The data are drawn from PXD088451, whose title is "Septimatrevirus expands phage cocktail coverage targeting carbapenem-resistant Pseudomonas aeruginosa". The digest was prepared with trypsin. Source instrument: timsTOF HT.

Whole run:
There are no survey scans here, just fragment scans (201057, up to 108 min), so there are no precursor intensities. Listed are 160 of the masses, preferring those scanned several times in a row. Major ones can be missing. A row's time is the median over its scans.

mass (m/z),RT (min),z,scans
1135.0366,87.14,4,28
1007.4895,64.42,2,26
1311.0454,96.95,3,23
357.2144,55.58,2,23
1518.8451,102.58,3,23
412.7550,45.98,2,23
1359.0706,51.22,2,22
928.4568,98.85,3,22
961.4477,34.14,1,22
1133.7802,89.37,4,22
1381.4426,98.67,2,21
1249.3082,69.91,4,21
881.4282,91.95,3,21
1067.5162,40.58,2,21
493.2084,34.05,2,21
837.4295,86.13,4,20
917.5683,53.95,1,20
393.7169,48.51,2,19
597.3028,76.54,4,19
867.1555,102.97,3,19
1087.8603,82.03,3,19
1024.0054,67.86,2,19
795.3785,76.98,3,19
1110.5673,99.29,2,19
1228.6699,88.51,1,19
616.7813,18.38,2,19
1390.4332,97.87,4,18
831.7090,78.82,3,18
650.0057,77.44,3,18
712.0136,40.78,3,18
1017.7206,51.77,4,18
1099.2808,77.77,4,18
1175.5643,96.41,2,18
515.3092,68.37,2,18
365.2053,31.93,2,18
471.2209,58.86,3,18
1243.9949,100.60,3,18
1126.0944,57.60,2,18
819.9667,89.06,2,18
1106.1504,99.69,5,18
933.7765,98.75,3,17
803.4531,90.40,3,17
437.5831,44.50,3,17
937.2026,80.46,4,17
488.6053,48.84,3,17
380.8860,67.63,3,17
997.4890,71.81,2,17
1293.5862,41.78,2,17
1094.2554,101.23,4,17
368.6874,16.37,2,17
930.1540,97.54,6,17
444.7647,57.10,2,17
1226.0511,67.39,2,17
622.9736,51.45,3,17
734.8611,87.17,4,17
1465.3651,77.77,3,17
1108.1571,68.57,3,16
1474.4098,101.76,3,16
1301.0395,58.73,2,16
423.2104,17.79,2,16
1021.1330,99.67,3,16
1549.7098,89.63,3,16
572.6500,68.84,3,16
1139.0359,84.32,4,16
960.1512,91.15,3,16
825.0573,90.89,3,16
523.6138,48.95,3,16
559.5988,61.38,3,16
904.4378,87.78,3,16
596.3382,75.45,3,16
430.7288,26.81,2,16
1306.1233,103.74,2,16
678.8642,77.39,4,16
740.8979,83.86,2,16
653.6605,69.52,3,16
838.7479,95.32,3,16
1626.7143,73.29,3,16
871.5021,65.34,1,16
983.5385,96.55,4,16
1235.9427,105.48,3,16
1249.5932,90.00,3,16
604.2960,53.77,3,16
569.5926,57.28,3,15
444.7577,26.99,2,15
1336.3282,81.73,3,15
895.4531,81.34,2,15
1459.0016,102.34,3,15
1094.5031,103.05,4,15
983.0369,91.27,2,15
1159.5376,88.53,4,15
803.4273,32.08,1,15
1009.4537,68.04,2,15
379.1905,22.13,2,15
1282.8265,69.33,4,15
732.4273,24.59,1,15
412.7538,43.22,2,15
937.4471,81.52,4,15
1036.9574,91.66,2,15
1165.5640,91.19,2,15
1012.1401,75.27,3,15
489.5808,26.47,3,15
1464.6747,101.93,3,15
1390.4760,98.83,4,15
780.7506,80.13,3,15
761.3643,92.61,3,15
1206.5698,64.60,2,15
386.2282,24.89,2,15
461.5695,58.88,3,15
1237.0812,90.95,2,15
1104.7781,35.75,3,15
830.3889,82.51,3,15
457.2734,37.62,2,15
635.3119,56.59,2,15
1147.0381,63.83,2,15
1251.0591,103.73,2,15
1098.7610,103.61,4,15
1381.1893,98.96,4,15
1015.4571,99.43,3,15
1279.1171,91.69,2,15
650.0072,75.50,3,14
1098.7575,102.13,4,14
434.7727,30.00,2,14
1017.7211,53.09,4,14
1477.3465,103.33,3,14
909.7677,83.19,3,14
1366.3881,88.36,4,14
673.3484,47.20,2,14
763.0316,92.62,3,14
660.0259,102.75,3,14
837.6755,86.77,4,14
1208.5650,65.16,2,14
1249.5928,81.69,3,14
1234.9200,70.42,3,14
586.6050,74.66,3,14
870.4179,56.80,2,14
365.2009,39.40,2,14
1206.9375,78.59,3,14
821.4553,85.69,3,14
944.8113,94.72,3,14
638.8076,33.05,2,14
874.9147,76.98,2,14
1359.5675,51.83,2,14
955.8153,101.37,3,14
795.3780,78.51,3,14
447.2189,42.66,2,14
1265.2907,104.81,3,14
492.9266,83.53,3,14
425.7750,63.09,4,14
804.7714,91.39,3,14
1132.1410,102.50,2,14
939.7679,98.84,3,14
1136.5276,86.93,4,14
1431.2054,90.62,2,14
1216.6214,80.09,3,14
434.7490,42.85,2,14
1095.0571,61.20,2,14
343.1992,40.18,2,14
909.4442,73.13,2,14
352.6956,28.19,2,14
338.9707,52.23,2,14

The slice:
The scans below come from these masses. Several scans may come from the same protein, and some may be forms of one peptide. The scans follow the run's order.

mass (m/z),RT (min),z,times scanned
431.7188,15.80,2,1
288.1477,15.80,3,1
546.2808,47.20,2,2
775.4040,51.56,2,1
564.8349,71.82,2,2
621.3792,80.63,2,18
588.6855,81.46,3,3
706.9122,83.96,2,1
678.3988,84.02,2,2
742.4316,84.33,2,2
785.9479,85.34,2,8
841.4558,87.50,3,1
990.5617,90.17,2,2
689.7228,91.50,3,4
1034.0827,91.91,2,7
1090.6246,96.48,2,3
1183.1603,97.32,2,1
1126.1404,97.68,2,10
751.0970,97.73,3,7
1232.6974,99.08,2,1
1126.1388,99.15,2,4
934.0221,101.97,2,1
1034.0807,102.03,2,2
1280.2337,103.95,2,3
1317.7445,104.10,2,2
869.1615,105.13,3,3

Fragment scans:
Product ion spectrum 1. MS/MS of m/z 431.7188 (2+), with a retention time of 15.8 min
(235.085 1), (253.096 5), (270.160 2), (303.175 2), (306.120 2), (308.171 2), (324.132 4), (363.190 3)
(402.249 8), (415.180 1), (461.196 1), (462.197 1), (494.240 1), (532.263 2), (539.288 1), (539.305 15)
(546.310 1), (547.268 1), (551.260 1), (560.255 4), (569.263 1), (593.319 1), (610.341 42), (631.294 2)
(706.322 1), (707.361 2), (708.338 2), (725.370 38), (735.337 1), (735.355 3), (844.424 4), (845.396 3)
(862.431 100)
Peak assignments:
- y3 +AGR, 303.18
- y4 +V, 402.25
- y5 +H, 539.31
- y5++, 270.16
- y6 +A, 610.34
- y7 +D, 725.37
- y7++, 363.19
- b2 +HD, 253.10
- b3 +A, 324.13
- b4 +H, 461.20
- b5 +V, 560.26
- b6 +A, 631.29
- y6-NH3, 593.32
- y7-H2O, 707.36
- y7-NH3, 708.34
- b2-H2O, 235.09
- b3-H2O, 306.12
- a5, 532.26
- precursor, 862.43
- internal AHV, 308.17
Peptide call: HDAHVAGR (prob. 0.99)

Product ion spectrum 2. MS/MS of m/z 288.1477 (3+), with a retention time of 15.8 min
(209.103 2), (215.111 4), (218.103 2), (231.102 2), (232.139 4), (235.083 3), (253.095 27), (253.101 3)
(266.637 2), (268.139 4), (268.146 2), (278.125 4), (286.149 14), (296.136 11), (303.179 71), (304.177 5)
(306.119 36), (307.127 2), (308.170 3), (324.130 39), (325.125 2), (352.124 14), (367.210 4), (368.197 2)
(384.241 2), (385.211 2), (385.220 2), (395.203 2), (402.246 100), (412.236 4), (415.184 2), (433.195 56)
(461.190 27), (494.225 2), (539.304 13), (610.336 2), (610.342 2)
Same neutral mass as scan 1, in a different charge state and at about the same time. The peaks in common include scan 1's b2, b3, b4, y3, y4, y5 and y6.
Peak assignments:
- y2 +GR, 232.14
- y3 +A, 303.18
- y4 +V, 402.25
- y5 +H, 539.30
- y6 +A, 610.34
- b2 +HD, 253.10
- b3 +A, 324.13
- b4 +H, 461.19
- b4++, 231.10
- y2-NH3, 215.11
- y3-NH3, 286.15
- y4-NH3, 385.22
- b2-H2O, 235.08
- b3-H2O, 306.12
- a3, 296.14
- a4, 433.20
- internal AH, 209.10
- internal AHV, 308.17
Peptide call: HDAHVAGR (prob. 0.99)

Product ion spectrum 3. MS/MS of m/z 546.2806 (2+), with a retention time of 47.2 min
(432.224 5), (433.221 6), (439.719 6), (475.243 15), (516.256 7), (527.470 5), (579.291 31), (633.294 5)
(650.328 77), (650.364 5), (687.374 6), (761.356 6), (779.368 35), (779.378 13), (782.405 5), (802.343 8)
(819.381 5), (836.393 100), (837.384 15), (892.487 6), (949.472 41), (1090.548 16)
Peak assignments:
- y3 +EQR, 432.22
- y4 +F, 579.29
- y5 +A, 650.33
- y6 +E, 779.37
- y7 +G, 836.39
- y8 +L, 949.47
- y8++, 475.24
- y6-H2O, 761.36
Peptide call: AALGEAFEQR (prob. 0.99)

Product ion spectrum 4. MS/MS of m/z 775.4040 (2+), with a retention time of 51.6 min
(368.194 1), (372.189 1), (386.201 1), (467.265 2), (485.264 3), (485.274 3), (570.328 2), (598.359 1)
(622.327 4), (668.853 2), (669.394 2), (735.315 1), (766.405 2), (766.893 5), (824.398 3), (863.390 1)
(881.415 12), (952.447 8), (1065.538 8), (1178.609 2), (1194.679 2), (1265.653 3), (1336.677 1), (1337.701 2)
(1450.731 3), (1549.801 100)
Peak assignments:
- y5, 622.33
- y7 +SN[+0.9840], 824.40
- y8 +G, 881.42
- y9 +A, 952.45
- y10 +L, 1065.54
- y11 +L, 1178.61
- y12 +S, 1265.65
- y13 +A, 1336.68
- y13++, 668.85
- y14 +N, 1450.73
- b4, 372.19
- b5 +L, 485.27
- b6 +L, 598.36
- b7 +A, 669.39
- y8-H2O, 863.39
- b5-H2O, 467.27
- precursor-H2O++, 766.41
- precursor-NH3++, 766.89
- precursor, 1549.80
Peptide call: VNASLLAGSN[+0.9840]GRFDK (prob. 0.98)

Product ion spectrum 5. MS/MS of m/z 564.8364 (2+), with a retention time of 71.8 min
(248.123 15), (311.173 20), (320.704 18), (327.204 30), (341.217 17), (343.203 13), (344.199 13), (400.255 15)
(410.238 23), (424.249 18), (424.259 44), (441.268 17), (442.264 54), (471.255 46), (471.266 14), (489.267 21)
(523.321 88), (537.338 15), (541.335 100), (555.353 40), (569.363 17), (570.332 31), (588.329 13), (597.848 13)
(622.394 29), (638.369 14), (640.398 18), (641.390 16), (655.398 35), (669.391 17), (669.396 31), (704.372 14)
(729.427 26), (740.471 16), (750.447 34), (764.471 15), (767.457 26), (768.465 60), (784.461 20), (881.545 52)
Peak assignments:
- y2 +TQ, 248.12
- y4 +QL, 489.27
- y5 +V, 588.33
- b4, 327.20
- b6 +TI, 541.34
- b7 +V, 640.40
- b8 +Q, 768.47
- b9 +L, 881.55
- y3-H2O, 343.20
- y4-H2O, 471.26
- y5-H2O, 570.33
- y7-H2O, 784.46
- b5-H2O, 410.24
- b6-H2O, 523.32
- b7-H2O, 622.39
- b8-H2O, 750.45
- a8, 740.47
- internal IVQ, 341.22
- internal TIVQ, 442.26
Peptide call: VAGVTIVQLTQ (prob. 0.99)

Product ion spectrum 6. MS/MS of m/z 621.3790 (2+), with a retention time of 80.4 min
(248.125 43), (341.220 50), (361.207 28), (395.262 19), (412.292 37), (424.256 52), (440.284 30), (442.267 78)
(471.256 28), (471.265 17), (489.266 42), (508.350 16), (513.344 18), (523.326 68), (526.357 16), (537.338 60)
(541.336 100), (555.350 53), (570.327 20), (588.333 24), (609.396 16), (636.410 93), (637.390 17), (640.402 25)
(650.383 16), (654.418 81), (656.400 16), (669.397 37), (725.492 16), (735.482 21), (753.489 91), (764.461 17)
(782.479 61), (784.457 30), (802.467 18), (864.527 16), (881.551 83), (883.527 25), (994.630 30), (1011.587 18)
Against scan 5, this peptide measures about 113.09 Da heavier. The peaks in common include that scan's y2, y4 and y5. Moved by the same mass: scan 5's b4 to 440.28 (b5 here), b6 to 654.42 (b7 here), b7 to 753.49 (b8 here), b8 to 881.55 (b9 here), b9 to 994.63 (b10 here).
Peak assignments:
- y2 +TQ, 248.13
- y3 +L, 361.21
- y4 +Q, 489.27
- y5 +V, 588.33
- y7 +TI, 802.47
- b4, 341.22
- b5 +V, 440.28
- b6 +T, 541.34
- b7 +I, 654.42
- b8 +V, 753.49
- b9 +Q, 881.55
- b10 +L, 994.63
- y4-H2O, 471.26
- y5-H2O, 570.33
- y7-H2O, 784.46
- y8-H2O, 883.53
- y10-H2O, 1011.59
- b6-H2O, 523.33
- b7-H2O, 636.41
- b8-H2O, 735.48
- b9-NH3, 864.53
- a5, 412.29
- a8, 725.49
- internal TIVQ, 442.27
Peptide call: LVAGVTIVQLTQ (prob. 0.99)

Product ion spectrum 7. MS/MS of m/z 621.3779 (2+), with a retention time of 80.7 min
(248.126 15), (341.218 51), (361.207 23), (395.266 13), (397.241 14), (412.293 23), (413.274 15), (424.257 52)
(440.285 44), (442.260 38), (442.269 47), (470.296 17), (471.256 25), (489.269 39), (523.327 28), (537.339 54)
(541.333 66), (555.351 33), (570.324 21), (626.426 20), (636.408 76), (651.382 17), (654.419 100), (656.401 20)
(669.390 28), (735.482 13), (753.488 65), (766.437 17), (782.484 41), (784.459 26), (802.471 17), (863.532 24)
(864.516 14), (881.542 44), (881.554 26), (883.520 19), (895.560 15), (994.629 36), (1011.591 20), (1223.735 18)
The same precursor as scan 6 and at about the same time. Recurring here: that scan's b7, b8, b9, b10, y2, y3, y4 and y7.
Peak assignments:
- y2 +TQ, 248.13
- y3 +L, 361.21
- y4 +Q, 489.27
- y7 +TIV, 802.47
- b4, 341.22
- b5 +V, 440.29
- b6 +T, 541.33
- b7 +I, 654.42
- b8 +V, 753.49
- b9 +Q, 881.54
- b10 +L, 994.63
- y4-H2O, 471.26
- y5-H2O, 570.32
- y7-H2O, 784.46
- y8-H2O, 883.52
- y10-H2O, 1011.59
- b6-H2O, 523.33
- b7-H2O, 636.41
- b8-H2O, 735.48
- b9-H2O, 863.53
- b9-NH3, 864.52
- a5, 412.29
- a7, 626.43
- internal VTIV, 413.27
- internal TIVQ, 442.27
Peptide call: LVAGVTIVQLTQ (prob. 0.99)

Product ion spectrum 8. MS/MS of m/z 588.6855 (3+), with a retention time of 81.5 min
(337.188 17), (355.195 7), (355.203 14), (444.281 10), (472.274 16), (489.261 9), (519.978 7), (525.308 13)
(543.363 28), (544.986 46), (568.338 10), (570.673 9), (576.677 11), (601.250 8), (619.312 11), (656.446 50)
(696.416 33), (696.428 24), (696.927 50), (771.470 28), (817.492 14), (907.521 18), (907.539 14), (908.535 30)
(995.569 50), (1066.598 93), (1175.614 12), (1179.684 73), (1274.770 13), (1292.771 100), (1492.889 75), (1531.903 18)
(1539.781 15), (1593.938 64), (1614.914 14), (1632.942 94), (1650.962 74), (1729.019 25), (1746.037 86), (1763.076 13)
Peak assignments:
- y5, 543.36
- y6 +L, 656.45
- y7 +D, 771.47
- y8 +H, 908.54
- y9 +S, 995.57
- y10 +A, 1066.60
- y11 +I, 1179.68
- y12 +L, 1292.77
- y13++ +V, 696.43
- y14 +T, 1492.89
- y15 +T, 1593.94
- y16 +G, 1650.96
- b5, 472.27
- y12-H2O, 1274.77
- y16-H2O, 1632.94
- b4-H2O, 355.20
- a5, 444.28
Peptide call: LGTTVLIASHDLALIAR (prob. 0.99)

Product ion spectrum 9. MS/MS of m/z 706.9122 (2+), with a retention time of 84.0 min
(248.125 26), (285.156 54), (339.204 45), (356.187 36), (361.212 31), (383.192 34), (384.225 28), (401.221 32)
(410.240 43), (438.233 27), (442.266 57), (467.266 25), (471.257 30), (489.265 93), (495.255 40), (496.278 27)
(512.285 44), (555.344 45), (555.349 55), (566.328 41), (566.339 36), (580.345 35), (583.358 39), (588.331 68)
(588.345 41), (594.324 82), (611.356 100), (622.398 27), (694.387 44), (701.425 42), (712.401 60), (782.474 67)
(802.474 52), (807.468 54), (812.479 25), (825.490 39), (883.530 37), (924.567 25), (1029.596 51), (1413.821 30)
Relative to scan 6, the neutral mass is about 171.07 Da heavier. Shared peaks include scan 6's y2, y3, y4, y5 and y7. Shifted by that mass: that scan's b4 to 512.29 (b6 here), b5 to 611.36 (b7 here), b6 to 712.40 (b8 here), b7 to 825.49 (b9 here), b8 to 924.57 (b10 here).
Peak assignments:
- y2 +TQ, 248.13
- y3 +L, 361.21
- y4 +Q, 489.27
- y5 +V, 588.33
- y6 +I, 701.43
- y7 +T, 802.47
- y10 +AGV, 1029.60
- b3 +GNL, 285.16
- b4 +V, 384.23
- b6 +AG, 512.29
- b7 +V, 611.36
- b8 +T, 712.40
- b9 +I, 825.49
- b10 +V, 924.57
- y4-H2O, 471.26
- y8-H2O, 883.53
- b5-NH3, 438.23
- b6-NH3, 495.26
- b7-NH3, 594.32
- b8-H2O, 694.39
- b9-H2O, 807.47
- a7, 583.36
- internal TIVQ, 442.27
Peptide call: GNLVAGVTIVQLTQ (prob. 0.99)

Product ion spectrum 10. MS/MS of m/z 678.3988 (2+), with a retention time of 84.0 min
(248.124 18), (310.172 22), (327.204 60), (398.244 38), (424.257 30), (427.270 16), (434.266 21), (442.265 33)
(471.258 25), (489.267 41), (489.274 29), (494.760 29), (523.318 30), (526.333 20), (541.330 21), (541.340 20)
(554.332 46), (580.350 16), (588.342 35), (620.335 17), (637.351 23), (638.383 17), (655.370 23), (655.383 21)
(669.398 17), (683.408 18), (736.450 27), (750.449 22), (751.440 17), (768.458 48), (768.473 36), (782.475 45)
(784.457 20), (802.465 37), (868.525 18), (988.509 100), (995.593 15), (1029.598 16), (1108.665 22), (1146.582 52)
Against scan 9, the neutral mass is about 57.03 Da lighter. Recurring here: scan 9's y2, y4, y5, y7 and y10. Moved by the same mass: scan 9's b4 to 327.20 (b3 here), b7 to 554.33 (b6 here), b8 to 655.38 (b7 here), b9 to 768.46 (b8 here).
Peak assignments:
- y2 +TQ, 248.12
- y4 +QL, 489.27
- y5 +V, 588.34
- y7 +TI, 802.47
- y10 +AGV, 1029.60
- b3 +NLV, 327.20
- b4 +A, 398.24
- b6 +GV, 554.33
- b7 +T, 655.38
- b8 +I, 768.46
- b10 +VQ, 995.59
- b11 +L, 1108.67
- y4-H2O, 471.26
- y6-H2O, 683.41
- y7-H2O, 784.46
- b3-NH3, 310.17
- b8-H2O, 750.45
- b8-NH3, 751.44
- a6, 526.33
- precursor-H2O++, 669.40
- internal TIVQ, 442.27
Peptide call: NLVAGVTIVQLTQ (prob. 0.99)

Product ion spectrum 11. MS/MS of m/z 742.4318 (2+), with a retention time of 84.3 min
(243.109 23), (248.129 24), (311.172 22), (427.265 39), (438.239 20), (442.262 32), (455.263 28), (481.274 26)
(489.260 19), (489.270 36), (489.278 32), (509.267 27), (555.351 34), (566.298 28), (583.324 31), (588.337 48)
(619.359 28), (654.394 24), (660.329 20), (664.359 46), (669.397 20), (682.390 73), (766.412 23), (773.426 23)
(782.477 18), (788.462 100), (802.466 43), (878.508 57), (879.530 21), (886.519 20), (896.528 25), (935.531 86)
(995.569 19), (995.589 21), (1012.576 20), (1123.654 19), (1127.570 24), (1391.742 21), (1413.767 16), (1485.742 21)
Against scan 9, the neutral mass is about 71.04 Da heavier. Recurring here: scan 9's y2, y4, y5 and y7. Moved by the same mass: scan 9's b4 to 455.26 (b5 here), b6 to 583.32 (b7 here), b7 to 682.39 (b8 here), b9 to 896.53 (b10 here), b10 to 995.59 (b11 here).
Peak assignments:
- y2 +TQ, 248.13
- y4 +QL, 489.27
- y5 +V, 588.34
- y7 +TI, 802.47
- b3 +AGN, 243.11
- b5 +LV, 455.26
- b7 +AG, 583.32
- b8 +V, 682.39
- b10 +TI, 896.53
- b11 +V, 995.59
- b12 +Q, 1123.65
- y10-NH3, 1012.58
- b5-NH3, 438.24
- b6-NH3, 509.27
- b7-NH3, 566.30
- b9-NH3, 766.41
- b10-H2O, 878.51
- a5, 427.27
- a8, 654.39
Peptide call: AGNLVAGVTIVQLTQ (prob. 0.99)

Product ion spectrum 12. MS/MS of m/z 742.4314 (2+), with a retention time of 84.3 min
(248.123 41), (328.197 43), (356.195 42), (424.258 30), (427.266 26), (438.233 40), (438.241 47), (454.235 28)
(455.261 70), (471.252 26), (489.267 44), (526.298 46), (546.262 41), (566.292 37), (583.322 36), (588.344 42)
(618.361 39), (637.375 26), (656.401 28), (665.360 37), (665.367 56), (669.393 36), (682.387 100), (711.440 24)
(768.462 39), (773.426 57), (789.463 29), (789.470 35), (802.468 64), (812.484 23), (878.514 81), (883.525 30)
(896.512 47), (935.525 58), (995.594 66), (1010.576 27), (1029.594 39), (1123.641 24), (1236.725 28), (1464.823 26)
Same precursor as scan 11 and at about the same time. Recurring here: that scan's b8, b10, b11, b12, y2, y4, y5 and y7.
Peak assignments:
- y2 +TQ, 248.12
- y4 +QL, 489.27
- y5 +V, 588.34
- y7 +TI, 802.47
- y10 +AGV, 1029.59
- b4, 356.20
- b5 +V, 455.26
- b6 +A, 526.30
- b7 +G, 583.32
- b8 +V, 682.39
- b10 +TI, 896.51
- b11 +V, 995.59
- b12 +Q, 1123.64
- b13 +L, 1236.73
- y4-H2O, 471.25
- y8-H2O, 883.53
- b5-NH3, 438.23
- b7-NH3, 566.29
- b8-NH3, 665.36
- b10-H2O, 878.51
- a4, 328.20
- a5, 427.27
Peptide call: AGNLVAGVTIVQLTQ (prob. 0.99)

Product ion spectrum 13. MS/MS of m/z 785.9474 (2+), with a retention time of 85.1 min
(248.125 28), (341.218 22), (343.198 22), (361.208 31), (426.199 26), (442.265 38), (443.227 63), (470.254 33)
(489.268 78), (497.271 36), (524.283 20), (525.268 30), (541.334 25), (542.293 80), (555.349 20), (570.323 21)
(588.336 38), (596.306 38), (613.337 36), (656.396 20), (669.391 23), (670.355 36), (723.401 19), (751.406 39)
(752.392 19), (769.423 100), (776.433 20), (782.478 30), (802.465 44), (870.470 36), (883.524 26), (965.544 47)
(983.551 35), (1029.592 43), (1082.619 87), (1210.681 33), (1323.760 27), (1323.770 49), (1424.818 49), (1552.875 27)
Compared with scan 11, the neutral mass is about 87.03 Da heavier. Recurring here: that scan's y2, y4, y5 and y7. Moved by the same mass: that scan's b5 to 542.29 (b6 here), b7 to 670.36 (b8 here), b8 to 769.42 (b9 here), b10 to 983.55 (b11 here), b11 to 1082.62 (b12 here).
Peak assignments:
- y2 +TQ, 248.13
- y3 +L, 361.21
- y4 +Q, 489.27
- y5 +V, 588.34
- y7 +TI, 802.47
- y10 +AGV, 1029.59
- b5, 443.23
- b6 +V, 542.29
- b7 +A, 613.34
- b8 +G, 670.36
- b9 +V, 769.42
- b10 +T, 870.47
- b11 +I, 983.55
- b12 +V, 1082.62
- b13 +Q, 1210.68
- b14 +L, 1323.76
- b15 +T, 1424.82
- y3-H2O, 343.20
- y5-H2O, 570.32
- y8-H2O, 883.52
- b5-NH3, 426.20
- b6-H2O, 524.28
- b6-NH3, 525.27
- b7-NH3, 596.31
- b9-H2O, 751.41
- b9-NH3, 752.39
- b11-H2O, 965.54
- internal IVQ, 341.22
- internal TIVQ, 442.27
Peptide call: SAGNLVAGVTIVQLTQ (prob. 0.99)

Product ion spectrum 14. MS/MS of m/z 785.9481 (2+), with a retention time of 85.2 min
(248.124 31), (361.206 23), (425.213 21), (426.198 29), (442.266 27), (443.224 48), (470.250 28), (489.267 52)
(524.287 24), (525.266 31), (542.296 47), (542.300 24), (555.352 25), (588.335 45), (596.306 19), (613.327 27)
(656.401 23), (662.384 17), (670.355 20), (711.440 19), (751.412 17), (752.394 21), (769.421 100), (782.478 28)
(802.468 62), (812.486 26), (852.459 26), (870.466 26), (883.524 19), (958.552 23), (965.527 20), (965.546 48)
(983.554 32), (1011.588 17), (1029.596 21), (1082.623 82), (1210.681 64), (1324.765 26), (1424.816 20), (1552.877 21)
The same precursor as scan 13 and at about the same time. The peaks in common include scan 13's b13, b15, y2, y3, y4, y5, y7 and y10.
Peak assignments:
- y2 +TQ, 248.12
- y3 +L, 361.21
- y4 +Q, 489.27
- y5 +V, 588.34
- y7 +TI, 802.47
- y9 +GV, 958.55
- y10 +A, 1029.60
- b5, 443.22
- b6 +V, 542.30
- b7 +A, 613.33
- b8 +G, 670.36
- b9 +V, 769.42
- b10 +T, 870.47
- b11 +I, 983.55
- b12 +V, 1082.62
- b13 +Q, 1210.68
- b15 +LT, 1424.82
- y8-H2O, 883.52
- y10-H2O, 1011.59
- b5-H2O, 425.21
- b5-NH3, 426.20
- b6-H2O, 524.29
- b6-NH3, 525.27
- b7-NH3, 596.31
- b9-H2O, 751.41
- b9-NH3, 752.39
- b10-H2O, 852.46
- b11-H2O, 965.55
- internal TIVQ, 442.27
Peptide call: SAGNLVAGVTIVQLTQ (prob. 0.99)

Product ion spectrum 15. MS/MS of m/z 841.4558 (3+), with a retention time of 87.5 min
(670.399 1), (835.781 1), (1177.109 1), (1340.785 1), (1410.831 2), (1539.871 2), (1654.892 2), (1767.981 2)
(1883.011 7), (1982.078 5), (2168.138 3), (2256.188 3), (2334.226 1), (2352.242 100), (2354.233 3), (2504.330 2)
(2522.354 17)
Peak assignments:
- y12++, 670.40
- y13 +A, 1410.83
- y14 +E, 1539.87
- y15 +D, 1654.89
- y16 +L, 1767.98
- y17 +D, 1883.01
- y18 +V, 1982.08
- y21 +PSW, 2352.24
- y21-H2O, 2334.23
- precursor-NH3+++, 835.78
- precursor, 2522.35
Peptide call: GIPSWVDLDEAPARPLPVALSYR (prob. 0.90)

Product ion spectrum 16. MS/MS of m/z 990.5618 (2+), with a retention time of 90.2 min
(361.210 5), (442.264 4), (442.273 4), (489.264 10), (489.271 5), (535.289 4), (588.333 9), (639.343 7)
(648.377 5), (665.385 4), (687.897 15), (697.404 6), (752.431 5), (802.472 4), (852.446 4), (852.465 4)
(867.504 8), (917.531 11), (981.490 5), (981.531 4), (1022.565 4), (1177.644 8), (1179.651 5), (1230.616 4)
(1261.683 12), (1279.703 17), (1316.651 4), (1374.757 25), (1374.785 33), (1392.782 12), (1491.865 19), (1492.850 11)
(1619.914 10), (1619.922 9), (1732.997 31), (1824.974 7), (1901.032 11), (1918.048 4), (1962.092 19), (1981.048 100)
Compared with scan 14, this peptide measures about 409.23 Da heavier. Shared peaks include scan 14's y3, y4, y5 and y7. Shifted by that mass: scan 14's b5 to 852.47 (b9 here), b7 to 1022.57 (b11 here), b10 to 1279.70 (b14 here), b11 to 1392.78 (b15 here), b12 to 1491.87 (b16 here).
Peak assignments:
- y3 +LTQ, 361.21
- y4 +Q, 489.26
- y5 +V, 588.33
- y7 +TI, 802.47
- b9, 852.47
- b11 +VA, 1022.57
- b14 +GVT, 1279.70
- b15 +I, 1392.78
- b16 +V, 1491.87
- b17 +Q, 1619.91
- b18 +L, 1733.00
- b14-H2O, 1261.68
- b15-H2O, 1374.79
- internal TIVQ, 442.26
Peptide call: LPAQSAGNLVAGVTIVQLTQ (prob. 0.90)

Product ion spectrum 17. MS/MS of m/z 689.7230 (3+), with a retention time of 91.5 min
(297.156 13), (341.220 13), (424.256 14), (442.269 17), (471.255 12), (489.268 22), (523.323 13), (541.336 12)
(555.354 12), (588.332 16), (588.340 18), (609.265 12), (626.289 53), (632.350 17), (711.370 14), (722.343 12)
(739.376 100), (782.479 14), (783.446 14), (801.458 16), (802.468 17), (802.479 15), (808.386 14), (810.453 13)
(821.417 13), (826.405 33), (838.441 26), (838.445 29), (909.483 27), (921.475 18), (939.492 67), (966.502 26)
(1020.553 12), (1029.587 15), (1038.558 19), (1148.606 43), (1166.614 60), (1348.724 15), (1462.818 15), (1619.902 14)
Relative to scan 16, the neutral mass is about 87.04 Da heavier. Recurring here: scan 16's y4, y5 and y7. Shifted by that mass: scan 16's b9 to 939.49 (b10 here).
Peak assignments:
- y4, 489.27
- y5 +V, 588.33
- y7 +TI, 802.47
- y10 +AGV, 1029.59
- b9, 826.41
- b10 +L, 939.49
- b11 +V, 1038.56
- b13 +AG, 1166.61
- y4-H2O, 471.26
- b9-H2O, 808.39
- b10-H2O, 921.48
- b11-H2O, 1020.55
- b13-H2O, 1148.61
- b15-H2O, 1348.72
- internal PAQ, 297.16
- internal IVQ, 341.22
- internal TIVQ, 442.27
Peptide call: SLPAQSAGNLVAGVTIVQLTQ (prob. 0.90)

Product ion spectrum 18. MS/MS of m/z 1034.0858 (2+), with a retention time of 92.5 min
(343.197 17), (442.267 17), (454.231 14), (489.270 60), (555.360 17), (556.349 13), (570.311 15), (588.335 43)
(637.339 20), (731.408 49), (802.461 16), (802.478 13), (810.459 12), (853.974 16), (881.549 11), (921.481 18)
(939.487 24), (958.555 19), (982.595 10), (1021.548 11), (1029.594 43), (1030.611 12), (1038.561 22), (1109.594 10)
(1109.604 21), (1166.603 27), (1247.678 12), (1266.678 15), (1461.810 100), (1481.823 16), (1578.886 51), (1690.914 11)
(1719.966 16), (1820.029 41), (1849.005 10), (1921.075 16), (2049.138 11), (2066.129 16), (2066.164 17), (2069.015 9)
Same neutral mass as scan 17, at another charge. Recurring here: that scan's b10, b11, y4, y5, y7 and y10.
Peak assignments:
- y4, 489.27
- y5 +V, 588.34
- y7 +TI, 802.46
- y9 +GV, 958.56
- y10 +A, 1029.59
- b10, 939.49
- b11 +V, 1038.56
- b12 +A, 1109.59
- b17, 1578.89
- b19 +QL, 1820.03
- b20 +T, 1921.08
- y3-H2O, 343.20
- y19-H2O, 1849.01
- b10-H2O, 921.48
- b14-H2O, 1247.68
- b16-H2O, 1461.81
- internal TIVQ, 442.27
Peptide call: SLPAQSAGNLVAGVTIVQLTQ (prob. 0.90)

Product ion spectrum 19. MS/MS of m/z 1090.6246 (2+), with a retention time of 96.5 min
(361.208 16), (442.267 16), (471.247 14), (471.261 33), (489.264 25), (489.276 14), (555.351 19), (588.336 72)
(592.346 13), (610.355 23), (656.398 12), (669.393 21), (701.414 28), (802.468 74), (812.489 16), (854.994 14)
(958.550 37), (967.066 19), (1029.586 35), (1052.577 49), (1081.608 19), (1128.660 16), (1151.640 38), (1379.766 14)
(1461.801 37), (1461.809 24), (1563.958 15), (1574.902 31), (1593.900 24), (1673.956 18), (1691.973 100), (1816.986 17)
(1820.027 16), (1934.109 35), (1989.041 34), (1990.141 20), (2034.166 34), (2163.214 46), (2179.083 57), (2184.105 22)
Relative to scan 18, the neutral mass is about 113.08 Da heavier. Recurring here: scan 18's y4, y5, y7, y9 and y10. Moved by the same mass: scan 18's b10 to 1052.58 (b11 here), b11 to 1151.64 (b12 here), b17 to 1691.97 (b18 here), b20 to 2034.17 (b21 here).
Peak assignments:
- y3 +LTQ, 361.21
- y4 +Q, 489.26
- y5 +V, 588.34
- y6 +I, 701.41
- y7 +T, 802.47
- y9 +GV, 958.55
- y10 +A, 1029.59
- y11 +V, 1128.66
- b6, 610.36
- b11, 1052.58
- b12 +V, 1151.64
- b18, 1691.97
- b19 +Q, 1820.03
- b21 +LT, 2034.17
- y4-H2O, 471.26
- b6-H2O, 592.35
- b16-H2O, 1461.81
- b17-H2O, 1574.90
- b18-H2O, 1673.96
- precursor-H2O++, 1081.61
- internal TIVQ, 442.27
Peptide call: ISLPAQSAGNLVAGVTIVQLTQ (prob. 0.90)

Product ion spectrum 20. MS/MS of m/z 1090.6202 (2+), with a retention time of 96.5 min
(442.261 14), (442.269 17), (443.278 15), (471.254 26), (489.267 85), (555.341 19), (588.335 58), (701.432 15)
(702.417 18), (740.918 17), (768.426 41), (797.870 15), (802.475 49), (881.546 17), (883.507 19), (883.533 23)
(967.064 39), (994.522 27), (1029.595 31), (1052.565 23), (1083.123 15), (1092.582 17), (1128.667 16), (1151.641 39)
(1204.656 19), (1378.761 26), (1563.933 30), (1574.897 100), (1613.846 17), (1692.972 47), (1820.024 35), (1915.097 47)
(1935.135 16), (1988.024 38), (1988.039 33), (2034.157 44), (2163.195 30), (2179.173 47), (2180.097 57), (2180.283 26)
The same precursor as scan 19 and at about the same time. Recurring here: that scan's b12, b19, b21, y4, y5, y7, y10 and y11.
Peak assignments:
- y4, 489.27
- y5 +V, 588.34
- y7 +TI, 802.48
- y10 +AGV, 1029.60
- y11 +V, 1128.67
- b8, 768.43
- b11 +GNL, 1052.57
- b12 +V, 1151.64
- b15 +AGV, 1378.76
- b19, 1820.02
- b21 +LT, 2034.16
- y4-H2O, 471.25
- y8-H2O, 883.53
- b13-H2O, 1204.66
- b17-H2O, 1574.90
- b20-H2O, 1915.10
- internal TIVQ, 442.27
Peptide call: ISLPAQSAGNLVAGVTIVQLTQ (prob. 0.90)

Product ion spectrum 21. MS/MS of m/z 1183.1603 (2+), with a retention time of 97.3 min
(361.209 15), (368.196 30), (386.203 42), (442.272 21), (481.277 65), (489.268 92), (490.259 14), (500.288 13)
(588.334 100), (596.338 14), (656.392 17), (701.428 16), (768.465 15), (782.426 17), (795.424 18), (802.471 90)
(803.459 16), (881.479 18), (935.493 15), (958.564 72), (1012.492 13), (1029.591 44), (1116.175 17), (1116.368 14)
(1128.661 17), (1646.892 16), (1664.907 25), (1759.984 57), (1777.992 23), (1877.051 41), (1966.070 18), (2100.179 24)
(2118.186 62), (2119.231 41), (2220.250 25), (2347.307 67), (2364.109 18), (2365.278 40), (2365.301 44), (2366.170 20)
Compared with scan 19, the neutral mass is about 185.07 Da heavier. The peaks in common include scan 19's y3, y4, y5, y6, y7, y9, y10 and y11. Moved by the same mass: scan 19's b6 to 795.42 (b8 here), b18 to 1877.05 (b20 here).
Peak assignments:
- y3 +LTQ, 361.21
- y4 +Q, 489.27
- y5 +V, 588.33
- y6 +I, 701.43
- y7 +T, 802.47
- y9 +GV, 958.56
- y10 +A, 1029.59
- y11 +V, 1128.66
- b4, 386.20
- b6 +LP, 596.34
- b8 +AQ, 795.42
- b18, 1664.91
- b19 +I, 1777.99
- b20 +V, 1877.05
- b22 +QL, 2118.19
- b4-H2O, 368.20
- b5-H2O, 481.28
- b10-H2O, 935.49
- b18-H2O, 1646.89
- b19-H2O, 1759.98
- b22-H2O, 2100.18
- precursor, 2365.30
Peptide call: NAISLPAQSAGNLVAGVTIVQLTQ (prob. 0.99)

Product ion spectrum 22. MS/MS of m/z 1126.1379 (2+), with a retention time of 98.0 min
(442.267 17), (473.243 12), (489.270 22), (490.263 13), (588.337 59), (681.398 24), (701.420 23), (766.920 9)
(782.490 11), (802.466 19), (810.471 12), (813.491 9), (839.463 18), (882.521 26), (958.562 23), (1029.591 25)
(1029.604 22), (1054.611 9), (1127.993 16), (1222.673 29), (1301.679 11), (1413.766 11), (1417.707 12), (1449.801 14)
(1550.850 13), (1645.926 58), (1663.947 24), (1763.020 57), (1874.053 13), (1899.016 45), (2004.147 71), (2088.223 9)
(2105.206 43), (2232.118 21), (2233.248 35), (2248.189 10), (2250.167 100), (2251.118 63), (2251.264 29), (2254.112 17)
Relative to scan 19, the neutral mass is about 71.03 Da heavier. Recurring here: scan 19's y4, y5, y6, y7, y9 and y10. Shifted by that mass: that scan's b12 to 1222.67 (b13 here), b18 to 1763.02 (b19 here), b21 to 2105.21 (b22 here).
Peak assignments:
- y4, 489.27
- y5 +V, 588.34
- y6 +I, 701.42
- y7 +T, 802.47
- y9 +GV, 958.56
- y10 +A, 1029.59
- b7, 681.40
- b9 +SA, 839.46
- b13, 1222.67
- b16 +AGV, 1449.80
- b17 +T, 1550.85
- b18 +I, 1663.95
- b19 +V, 1763.02
- b21 +QL, 2004.15
- b22 +T, 2105.21
- b18-H2O, 1645.93
- b20-NH3, 1874.05
- precursor, 2251.26
- internal TIVQ, 442.27
Peptide call: AISLPAQSAGNLVAGVTIVQLTQ (prob. 0.90)

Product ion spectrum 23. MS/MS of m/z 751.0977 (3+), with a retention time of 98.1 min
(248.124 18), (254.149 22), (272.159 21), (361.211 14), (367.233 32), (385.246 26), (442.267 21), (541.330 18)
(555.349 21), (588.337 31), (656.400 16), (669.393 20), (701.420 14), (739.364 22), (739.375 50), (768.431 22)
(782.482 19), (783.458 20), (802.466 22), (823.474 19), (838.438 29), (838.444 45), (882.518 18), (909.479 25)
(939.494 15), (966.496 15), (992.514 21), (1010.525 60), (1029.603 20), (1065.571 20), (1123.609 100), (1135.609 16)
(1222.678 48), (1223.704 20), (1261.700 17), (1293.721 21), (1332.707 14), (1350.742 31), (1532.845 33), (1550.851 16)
The same neutral mass as scan 22, at another charge and at about the same time. The peaks in common include that scan's b13, b17, y5, y6, y7 and y10.
Peak assignments:
- y2 +TQ, 248.12
- y3 +L, 361.21
- y5 +VQ, 588.34
- y6 +I, 701.42
- y7 +T, 802.47
- y10 +AGV, 1029.60
- b3 +AIS, 272.16
- b4 +L, 385.25
- b8, 768.43
- b11 +AGN, 1010.53
- b12 +L, 1123.61
- b13 +V, 1222.68
- b14 +A, 1293.72
- b15 +G, 1350.74
- b17 +VT, 1550.85
- b3-H2O, 254.15
- b4-H2O, 367.23
- b11-H2O, 992.51
- b15-H2O, 1332.71
- b17-H2O, 1532.85
- internal TIVQ, 442.27
Peptide call: AISLPAQSAGNLVAGVTIVQLTQ (prob. 0.99)

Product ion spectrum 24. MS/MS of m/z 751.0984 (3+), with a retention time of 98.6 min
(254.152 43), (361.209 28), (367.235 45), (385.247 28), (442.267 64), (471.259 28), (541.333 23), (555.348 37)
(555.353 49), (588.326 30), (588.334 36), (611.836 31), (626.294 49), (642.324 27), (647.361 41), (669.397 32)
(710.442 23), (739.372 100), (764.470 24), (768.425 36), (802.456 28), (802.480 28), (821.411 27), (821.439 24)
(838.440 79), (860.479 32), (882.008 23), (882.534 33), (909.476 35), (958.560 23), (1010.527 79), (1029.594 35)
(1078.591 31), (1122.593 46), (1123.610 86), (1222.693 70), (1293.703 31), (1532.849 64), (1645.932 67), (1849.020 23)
The same precursor as scan 23 and at about the same time. Recurring here: scan 23's b4, b8, b11, b12, y3, y5 and y10.
Peak assignments:
- y3 +LTQ, 361.21
- y5 +VQ, 588.33
- y9, 958.56
- y10 +A, 1029.59
- b4, 385.25
- b8, 768.43
- b11 +AGN, 1010.53
- b12 +L, 1123.61
- y4-H2O, 471.26
- y19-H2O, 1849.02
- b3-H2O, 254.15
- b4-H2O, 367.24
- b17-H2O, 1532.85
- b18-H2O, 1645.93
- internal TIVQ, 442.27
Peptide call: AISLPAQSAGNLVAGVTIVQLTQ (prob. 0.90)

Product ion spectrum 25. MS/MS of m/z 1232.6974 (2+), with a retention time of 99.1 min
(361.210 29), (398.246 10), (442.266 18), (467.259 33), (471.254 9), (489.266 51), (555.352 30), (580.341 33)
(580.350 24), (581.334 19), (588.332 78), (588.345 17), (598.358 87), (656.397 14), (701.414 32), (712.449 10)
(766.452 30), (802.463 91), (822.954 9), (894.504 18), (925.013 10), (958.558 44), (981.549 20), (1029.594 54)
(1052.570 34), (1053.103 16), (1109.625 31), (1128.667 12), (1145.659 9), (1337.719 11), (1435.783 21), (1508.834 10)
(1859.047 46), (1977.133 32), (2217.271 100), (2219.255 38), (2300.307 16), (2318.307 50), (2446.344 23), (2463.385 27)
Against scan 21, the neutral mass is about 99.07 Da heavier. The peaks in common include that scan's y3, y4, y5, y6, y7, y9, y10 and y11. Moved by the same mass: scan 21's b8 to 894.50 (b9 here), b22 to 2217.27 (b23 here).
Peak assignments:
- y3 +LTQ, 361.21
- y4 +Q, 489.27
- y5 +V, 588.33
- y6 +I, 701.41
- y7 +T, 802.46
- y9 +GV, 958.56
- y10 +A, 1029.59
- y11 +V, 1128.67
- b4, 398.25
- b6 +SL, 598.36
- b8 +PA, 766.45
- b9 +Q, 894.50
- b10 +S, 981.55
- b11 +A, 1052.57
- b15, 1435.78
- b23, 2217.27
- b24 +T, 2318.31
- y4-H2O, 471.25
- b5-H2O, 467.26
- b6-H2O, 580.34
- b6-NH3, 581.33
- b20-H2O, 1859.05
- b24-H2O, 2300.31
- internal TIVQ, 442.27
Peptide call: VNAISLPAQSAGNLVAGVTIVQLTQ (prob. 0.99)

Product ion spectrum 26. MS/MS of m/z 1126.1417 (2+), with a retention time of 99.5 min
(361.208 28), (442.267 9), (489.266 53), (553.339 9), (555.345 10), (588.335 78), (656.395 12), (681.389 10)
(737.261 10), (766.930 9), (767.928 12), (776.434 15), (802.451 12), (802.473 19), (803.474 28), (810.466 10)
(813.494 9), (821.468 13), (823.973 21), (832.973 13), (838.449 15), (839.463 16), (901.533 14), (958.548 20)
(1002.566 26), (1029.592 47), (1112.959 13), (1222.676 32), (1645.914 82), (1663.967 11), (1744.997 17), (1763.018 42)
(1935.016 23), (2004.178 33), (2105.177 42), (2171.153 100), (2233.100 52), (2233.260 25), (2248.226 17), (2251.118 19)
Same neutral mass as scan 23, at another charge. Recurring here: scan 23's b13, y3, y5, y7 and y10.
Peak assignments:
- y3 +LTQ, 361.21
- y4 +Q, 489.27
- y5 +V, 588.34
- y7 +TI, 802.47
- y8 +V, 901.53
- y9 +G, 958.55
- y10 +A, 1029.59
- b6, 553.34
- b7 +Q, 681.39
- b9 +SA, 839.46
- b13, 1222.68
- b18, 1663.97
- b19 +V, 1763.02
- b21 +QL, 2004.18
- b22 +T, 2105.18
- b9-H2O, 821.47
- b18-H2O, 1645.91
- b19-H2O, 1745.00
- internal TIVQ, 442.27
Peptide call: AISLPAQSAGNLVAGVTIVQLTQ (prob. 0.99)

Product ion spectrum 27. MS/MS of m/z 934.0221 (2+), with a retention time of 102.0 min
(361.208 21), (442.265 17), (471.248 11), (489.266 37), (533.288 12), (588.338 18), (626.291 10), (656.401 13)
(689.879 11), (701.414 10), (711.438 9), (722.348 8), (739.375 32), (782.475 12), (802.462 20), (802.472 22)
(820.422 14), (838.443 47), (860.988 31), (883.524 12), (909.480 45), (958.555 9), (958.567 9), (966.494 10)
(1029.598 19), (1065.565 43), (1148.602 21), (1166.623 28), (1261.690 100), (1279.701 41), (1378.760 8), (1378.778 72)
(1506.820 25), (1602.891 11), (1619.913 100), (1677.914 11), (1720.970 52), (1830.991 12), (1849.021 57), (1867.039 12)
Relative to scan 16, this peptide measures about 113.08 Da lighter. Shared peaks include that scan's y3, y4, y5 and y7. Shifted by that mass: that scan's b9 to 739.38 (b8 here), b11 to 909.48 (b10 here), b14 to 1166.62 (b13 here), b15 to 1279.70 (b14 here), b16 to 1378.76 (b15 here).
Peak assignments:
- y3 +LTQ, 361.21
- y4 +Q, 489.27
- y5 +V, 588.34
- y6 +I, 701.41
- y7 +T, 802.47
- y9 +GV, 958.56
- y10 +A, 1029.60
- b7, 626.29
- b8 +L, 739.38
- b9 +V, 838.44
- b10 +A, 909.48
- b11 +G, 966.49
- b12 +V, 1065.57
- b13 +T, 1166.62
- b14 +I, 1279.70
- b15 +V, 1378.76
- b16 +Q, 1506.82
- b17 +L, 1619.91
- b18 +T, 1720.97
- y4-H2O, 471.25
- y8-H2O, 883.52
- b8-NH3, 722.35
- b9-H2O, 820.42
- b13-H2O, 1148.60
- b14-H2O, 1261.69
- b17-NH3, 1602.89
- precursor, 1867.04
- internal TIVQ, 442.27
Peptide call: PAQSAGNLVAGVTIVQLTQ (prob. 0.99)

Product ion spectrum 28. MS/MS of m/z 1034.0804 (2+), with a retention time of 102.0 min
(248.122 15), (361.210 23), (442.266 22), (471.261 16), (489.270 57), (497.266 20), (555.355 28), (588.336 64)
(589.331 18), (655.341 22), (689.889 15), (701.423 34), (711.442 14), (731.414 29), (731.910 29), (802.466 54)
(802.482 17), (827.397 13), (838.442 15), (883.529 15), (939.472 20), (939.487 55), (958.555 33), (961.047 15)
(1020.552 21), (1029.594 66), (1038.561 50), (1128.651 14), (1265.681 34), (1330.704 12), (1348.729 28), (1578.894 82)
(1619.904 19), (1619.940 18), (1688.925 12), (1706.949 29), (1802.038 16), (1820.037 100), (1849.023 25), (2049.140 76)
Same neutral mass as scan 17, at another charge, but 10 min later. The peaks in common include scan 17's b10, b11, y4, y5, y7 and y10.
Peak assignments:
- y2 +TQ, 248.12
- y3 +L, 361.21
- y4 +Q, 489.27
- y5 +V, 588.34
- y6 +I, 701.42
- y7 +T, 802.47
- y9 +GV, 958.56
- y10 +A, 1029.59
- y11 +V, 1128.65
- b5, 497.27
- b7 +SA, 655.34
- b10 +GNL, 939.49
- b11 +V, 1038.56
- b14 +AGV, 1265.68
- b17 +TIV, 1578.89
- b18 +Q, 1706.95
- b19 +L, 1820.04
- y4-H2O, 471.26
- y8-H2O, 883.53
- y19-H2O, 1849.02
- b11-H2O, 1020.55
- b15-H2O, 1348.73
- b18-H2O, 1688.93
- b19-H2O, 1802.04
- internal TIVQ, 442.27
Peptide call: SLPAQSAGNLVAGVTIVQLTQ (prob. 0.99)

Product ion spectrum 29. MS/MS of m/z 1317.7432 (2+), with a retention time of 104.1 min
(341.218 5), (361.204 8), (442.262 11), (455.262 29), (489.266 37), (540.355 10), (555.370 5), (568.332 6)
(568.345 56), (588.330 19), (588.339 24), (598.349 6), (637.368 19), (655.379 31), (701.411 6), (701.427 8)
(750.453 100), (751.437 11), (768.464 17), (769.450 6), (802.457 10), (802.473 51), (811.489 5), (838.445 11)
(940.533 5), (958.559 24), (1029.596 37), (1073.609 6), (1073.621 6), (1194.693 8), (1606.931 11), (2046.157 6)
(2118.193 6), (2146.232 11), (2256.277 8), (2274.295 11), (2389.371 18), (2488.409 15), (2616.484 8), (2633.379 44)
Peak assignments:
- y3 +LTQ, 361.20
- y4 +Q, 489.27
- y5 +V, 588.34
- y6 +I, 701.41
- y7 +T, 802.47
- y9 +GV, 958.56
- y10 +A, 1029.60
- b4, 455.26
- b5 +I, 568.35
- b6 +S, 655.38
- b7 +L, 768.46
- b22, 2146.23
- b23 +Q, 2274.30
- b25 +LT, 2488.41
- y9-H2O, 940.53
- b6-H2O, 637.37
- b7-H2O, 750.45
- b7-NH3, 751.44
- b23-H2O, 2256.28
- a5, 540.36
- internal IVQ, 341.22
Peptide call: [+57.0215]-IVNAISLPAQSAGNLVAGVTIVQLTQ (prob. 0.30)

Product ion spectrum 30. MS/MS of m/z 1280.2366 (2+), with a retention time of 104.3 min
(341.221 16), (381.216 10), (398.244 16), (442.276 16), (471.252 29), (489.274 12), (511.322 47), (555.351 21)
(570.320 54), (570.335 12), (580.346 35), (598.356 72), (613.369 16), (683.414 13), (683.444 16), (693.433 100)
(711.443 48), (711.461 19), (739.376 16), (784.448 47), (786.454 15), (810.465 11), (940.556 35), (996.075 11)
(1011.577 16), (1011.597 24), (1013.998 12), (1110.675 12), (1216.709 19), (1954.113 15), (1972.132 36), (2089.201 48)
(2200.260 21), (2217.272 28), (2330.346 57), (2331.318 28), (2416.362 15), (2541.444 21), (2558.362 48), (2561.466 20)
Peak assignments:
- y4, 471.25
- y5 +V, 570.32
- y6 +I, 683.41
- y7 +T, 784.45
- y9 +GV, 940.56
- y10 +A, 1011.58
- b4, 398.24
- b5 +I, 511.32
- b6 +S, 598.36
- b7 +L, 711.44
- b22, 2089.20
- b23 +Q, 2217.27
- b24 +L, 2330.35
- b4-NH3, 381.22
- b6-H2O, 580.35
- b7-H2O, 693.43
- b21-H2O, 1972.13
- b23-NH3, 2200.26
- a7, 683.44
- internal IVQ, 341.22
Peptide call: IVNAISLPAQSAGNLVAGVTIVQLT[-18.0106]Q (prob. 0.35)

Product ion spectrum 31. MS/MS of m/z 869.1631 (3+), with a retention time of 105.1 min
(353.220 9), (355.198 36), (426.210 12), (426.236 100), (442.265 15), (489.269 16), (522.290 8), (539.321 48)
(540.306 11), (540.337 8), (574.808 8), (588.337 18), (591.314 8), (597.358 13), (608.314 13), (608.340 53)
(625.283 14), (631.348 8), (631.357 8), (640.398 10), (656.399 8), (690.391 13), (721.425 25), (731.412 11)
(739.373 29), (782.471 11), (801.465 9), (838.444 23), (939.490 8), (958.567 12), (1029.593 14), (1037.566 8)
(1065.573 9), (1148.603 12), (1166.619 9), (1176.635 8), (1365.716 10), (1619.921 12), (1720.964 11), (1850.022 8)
Peak assignments:
- y4, 489.27
- y5 +V, 588.34
- y9, 958.57
- y10 +A, 1029.59
- b3 +[+27.9949]-IVN, 355.20
- b4 +A, 426.24
- b5 +I, 539.32
- y19-NH3, 1850.02
- b5-NH3, 522.29
- b6-H2O, 608.34
- b7-H2O, 721.43
- b12-NH3, 1176.64
- internal TIVQ, 442.27
Peptide call: [+27.9949]-IVNAISLPAQSAGNLVAGVTIVQLTQ (prob. 0.40)

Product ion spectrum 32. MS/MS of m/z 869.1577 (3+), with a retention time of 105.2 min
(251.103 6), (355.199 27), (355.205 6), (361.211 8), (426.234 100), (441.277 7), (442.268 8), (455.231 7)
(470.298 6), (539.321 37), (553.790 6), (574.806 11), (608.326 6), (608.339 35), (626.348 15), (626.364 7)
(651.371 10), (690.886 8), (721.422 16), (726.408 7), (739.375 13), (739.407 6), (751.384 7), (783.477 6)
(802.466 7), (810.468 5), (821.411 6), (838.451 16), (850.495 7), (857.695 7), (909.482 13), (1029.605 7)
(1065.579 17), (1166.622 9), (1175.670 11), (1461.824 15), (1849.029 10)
Peak assignments:
- y3 +LTQ, 361.21
- y7, 802.47
- y10 +AGV, 1029.61
- b3 +[+27.9949]-IVN, 355.20
- b4 +A, 426.23
- b5 +I, 539.32
- b6 +S, 626.35
- y19-H2O, 1849.03
- b6-H2O, 608.34
- b7-H2O, 721.42
- internal TIVQ, 442.27
Peptide call: [+27.9949]-IVNAISLPAQSAGNLVAGVTIVQLTQ (prob. 0.40)

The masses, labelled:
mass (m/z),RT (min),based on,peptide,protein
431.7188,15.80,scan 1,HDAHVAGR,-
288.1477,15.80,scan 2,HDAHVAGR,-
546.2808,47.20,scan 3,AALGEAFEQR,-
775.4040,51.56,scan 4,VNASLLAGSN[+0.9840]GRFDK,-
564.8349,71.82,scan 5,VAGVTIVQLTQ,Virion protein (A0A6M4B7P5)
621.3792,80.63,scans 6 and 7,LVAGVTIVQLTQ,Virion protein (A0A6M4B7P5)
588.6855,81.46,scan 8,LGTTVLIASHDLALIAR,-
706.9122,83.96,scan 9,GNLVAGVTIVQLTQ,Virion protein (A0A6M4B7P5)
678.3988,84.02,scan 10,NLVAGVTIVQLTQ,Virion protein (A0A6M4B7P5)
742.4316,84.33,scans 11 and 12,AGNLVAGVTIVQLTQ,Virion protein (A0A6M4B7P5)
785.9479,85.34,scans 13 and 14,SAGNLVAGVTIVQLTQ,Virion protein (A0A6M4B7P5)
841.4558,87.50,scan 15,GIPSWVDLDEAPARPLPVALSYR,-
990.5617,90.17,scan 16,LPAQSAGNLVAGVTIVQLTQ,Virion protein (A0A6M4B7P5)
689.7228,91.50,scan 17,SLPAQSAGNLVAGVTIVQLTQ,Virion protein (A0A6M4B7P5)
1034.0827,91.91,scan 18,SLPAQSAGNLVAGVTIVQLTQ,Virion protein (A0A6M4B7P5)
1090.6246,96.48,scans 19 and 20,ISLPAQSAGNLVAGVTIVQLTQ,Virion protein (A0A6M4B7P5)
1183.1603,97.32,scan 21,NAISLPAQSAGNLVAGVTIVQLTQ,Virion protein (A0A6M4B7P5)
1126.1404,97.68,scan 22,AISLPAQSAGNLVAGVTIVQLTQ,Virion protein (A0A6M4B7P5)
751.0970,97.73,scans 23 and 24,AISLPAQSAGNLVAGVTIVQLTQ,Virion protein (A0A6M4B7P5)
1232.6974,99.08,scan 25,VNAISLPAQSAGNLVAGVTIVQLTQ,Virion protein (A0A6M4B7P5)
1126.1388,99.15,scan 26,AISLPAQSAGNLVAGVTIVQLTQ,Virion protein (A0A6M4B7P5)
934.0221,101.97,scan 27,PAQSAGNLVAGVTIVQLTQ,Virion protein (A0A6M4B7P5)
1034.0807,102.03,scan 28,SLPAQSAGNLVAGVTIVQLTQ,Virion protein (A0A6M4B7P5)
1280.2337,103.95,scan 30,IVNAISLPAQSAGNLVAGVTIVQLT[-18.0106]Q (only a guess),"Virion protein (A0A6M4B7P5), if the peptide is right"
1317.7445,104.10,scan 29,[+57.0215]-IVNAISLPAQSAGNLVAGVTIVQLTQ (only a guess),"Virion protein (A0A6M4B7P5), if the peptide is right"
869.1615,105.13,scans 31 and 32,[+27.9949]-IVNAISLPAQSAGNLVAGVTIVQLTQ (only a guess),"Virion protein (A0A6M4B7P5), if the peptide is right"

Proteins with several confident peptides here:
- Scans 5, 6, 7, 9, 10, 11, 12, 13, 14, 16, 17, 18, 19, 20, 21, 22, 23, 24, 25, 26, 27 and 28: 13 peptides of Virion protein (A0A6M4B7P5, Pseudomonas phage Epa15). These scans cover residues 187-211 of its 211 residues. Scans 29, 30, 31 and 32 may belong here too.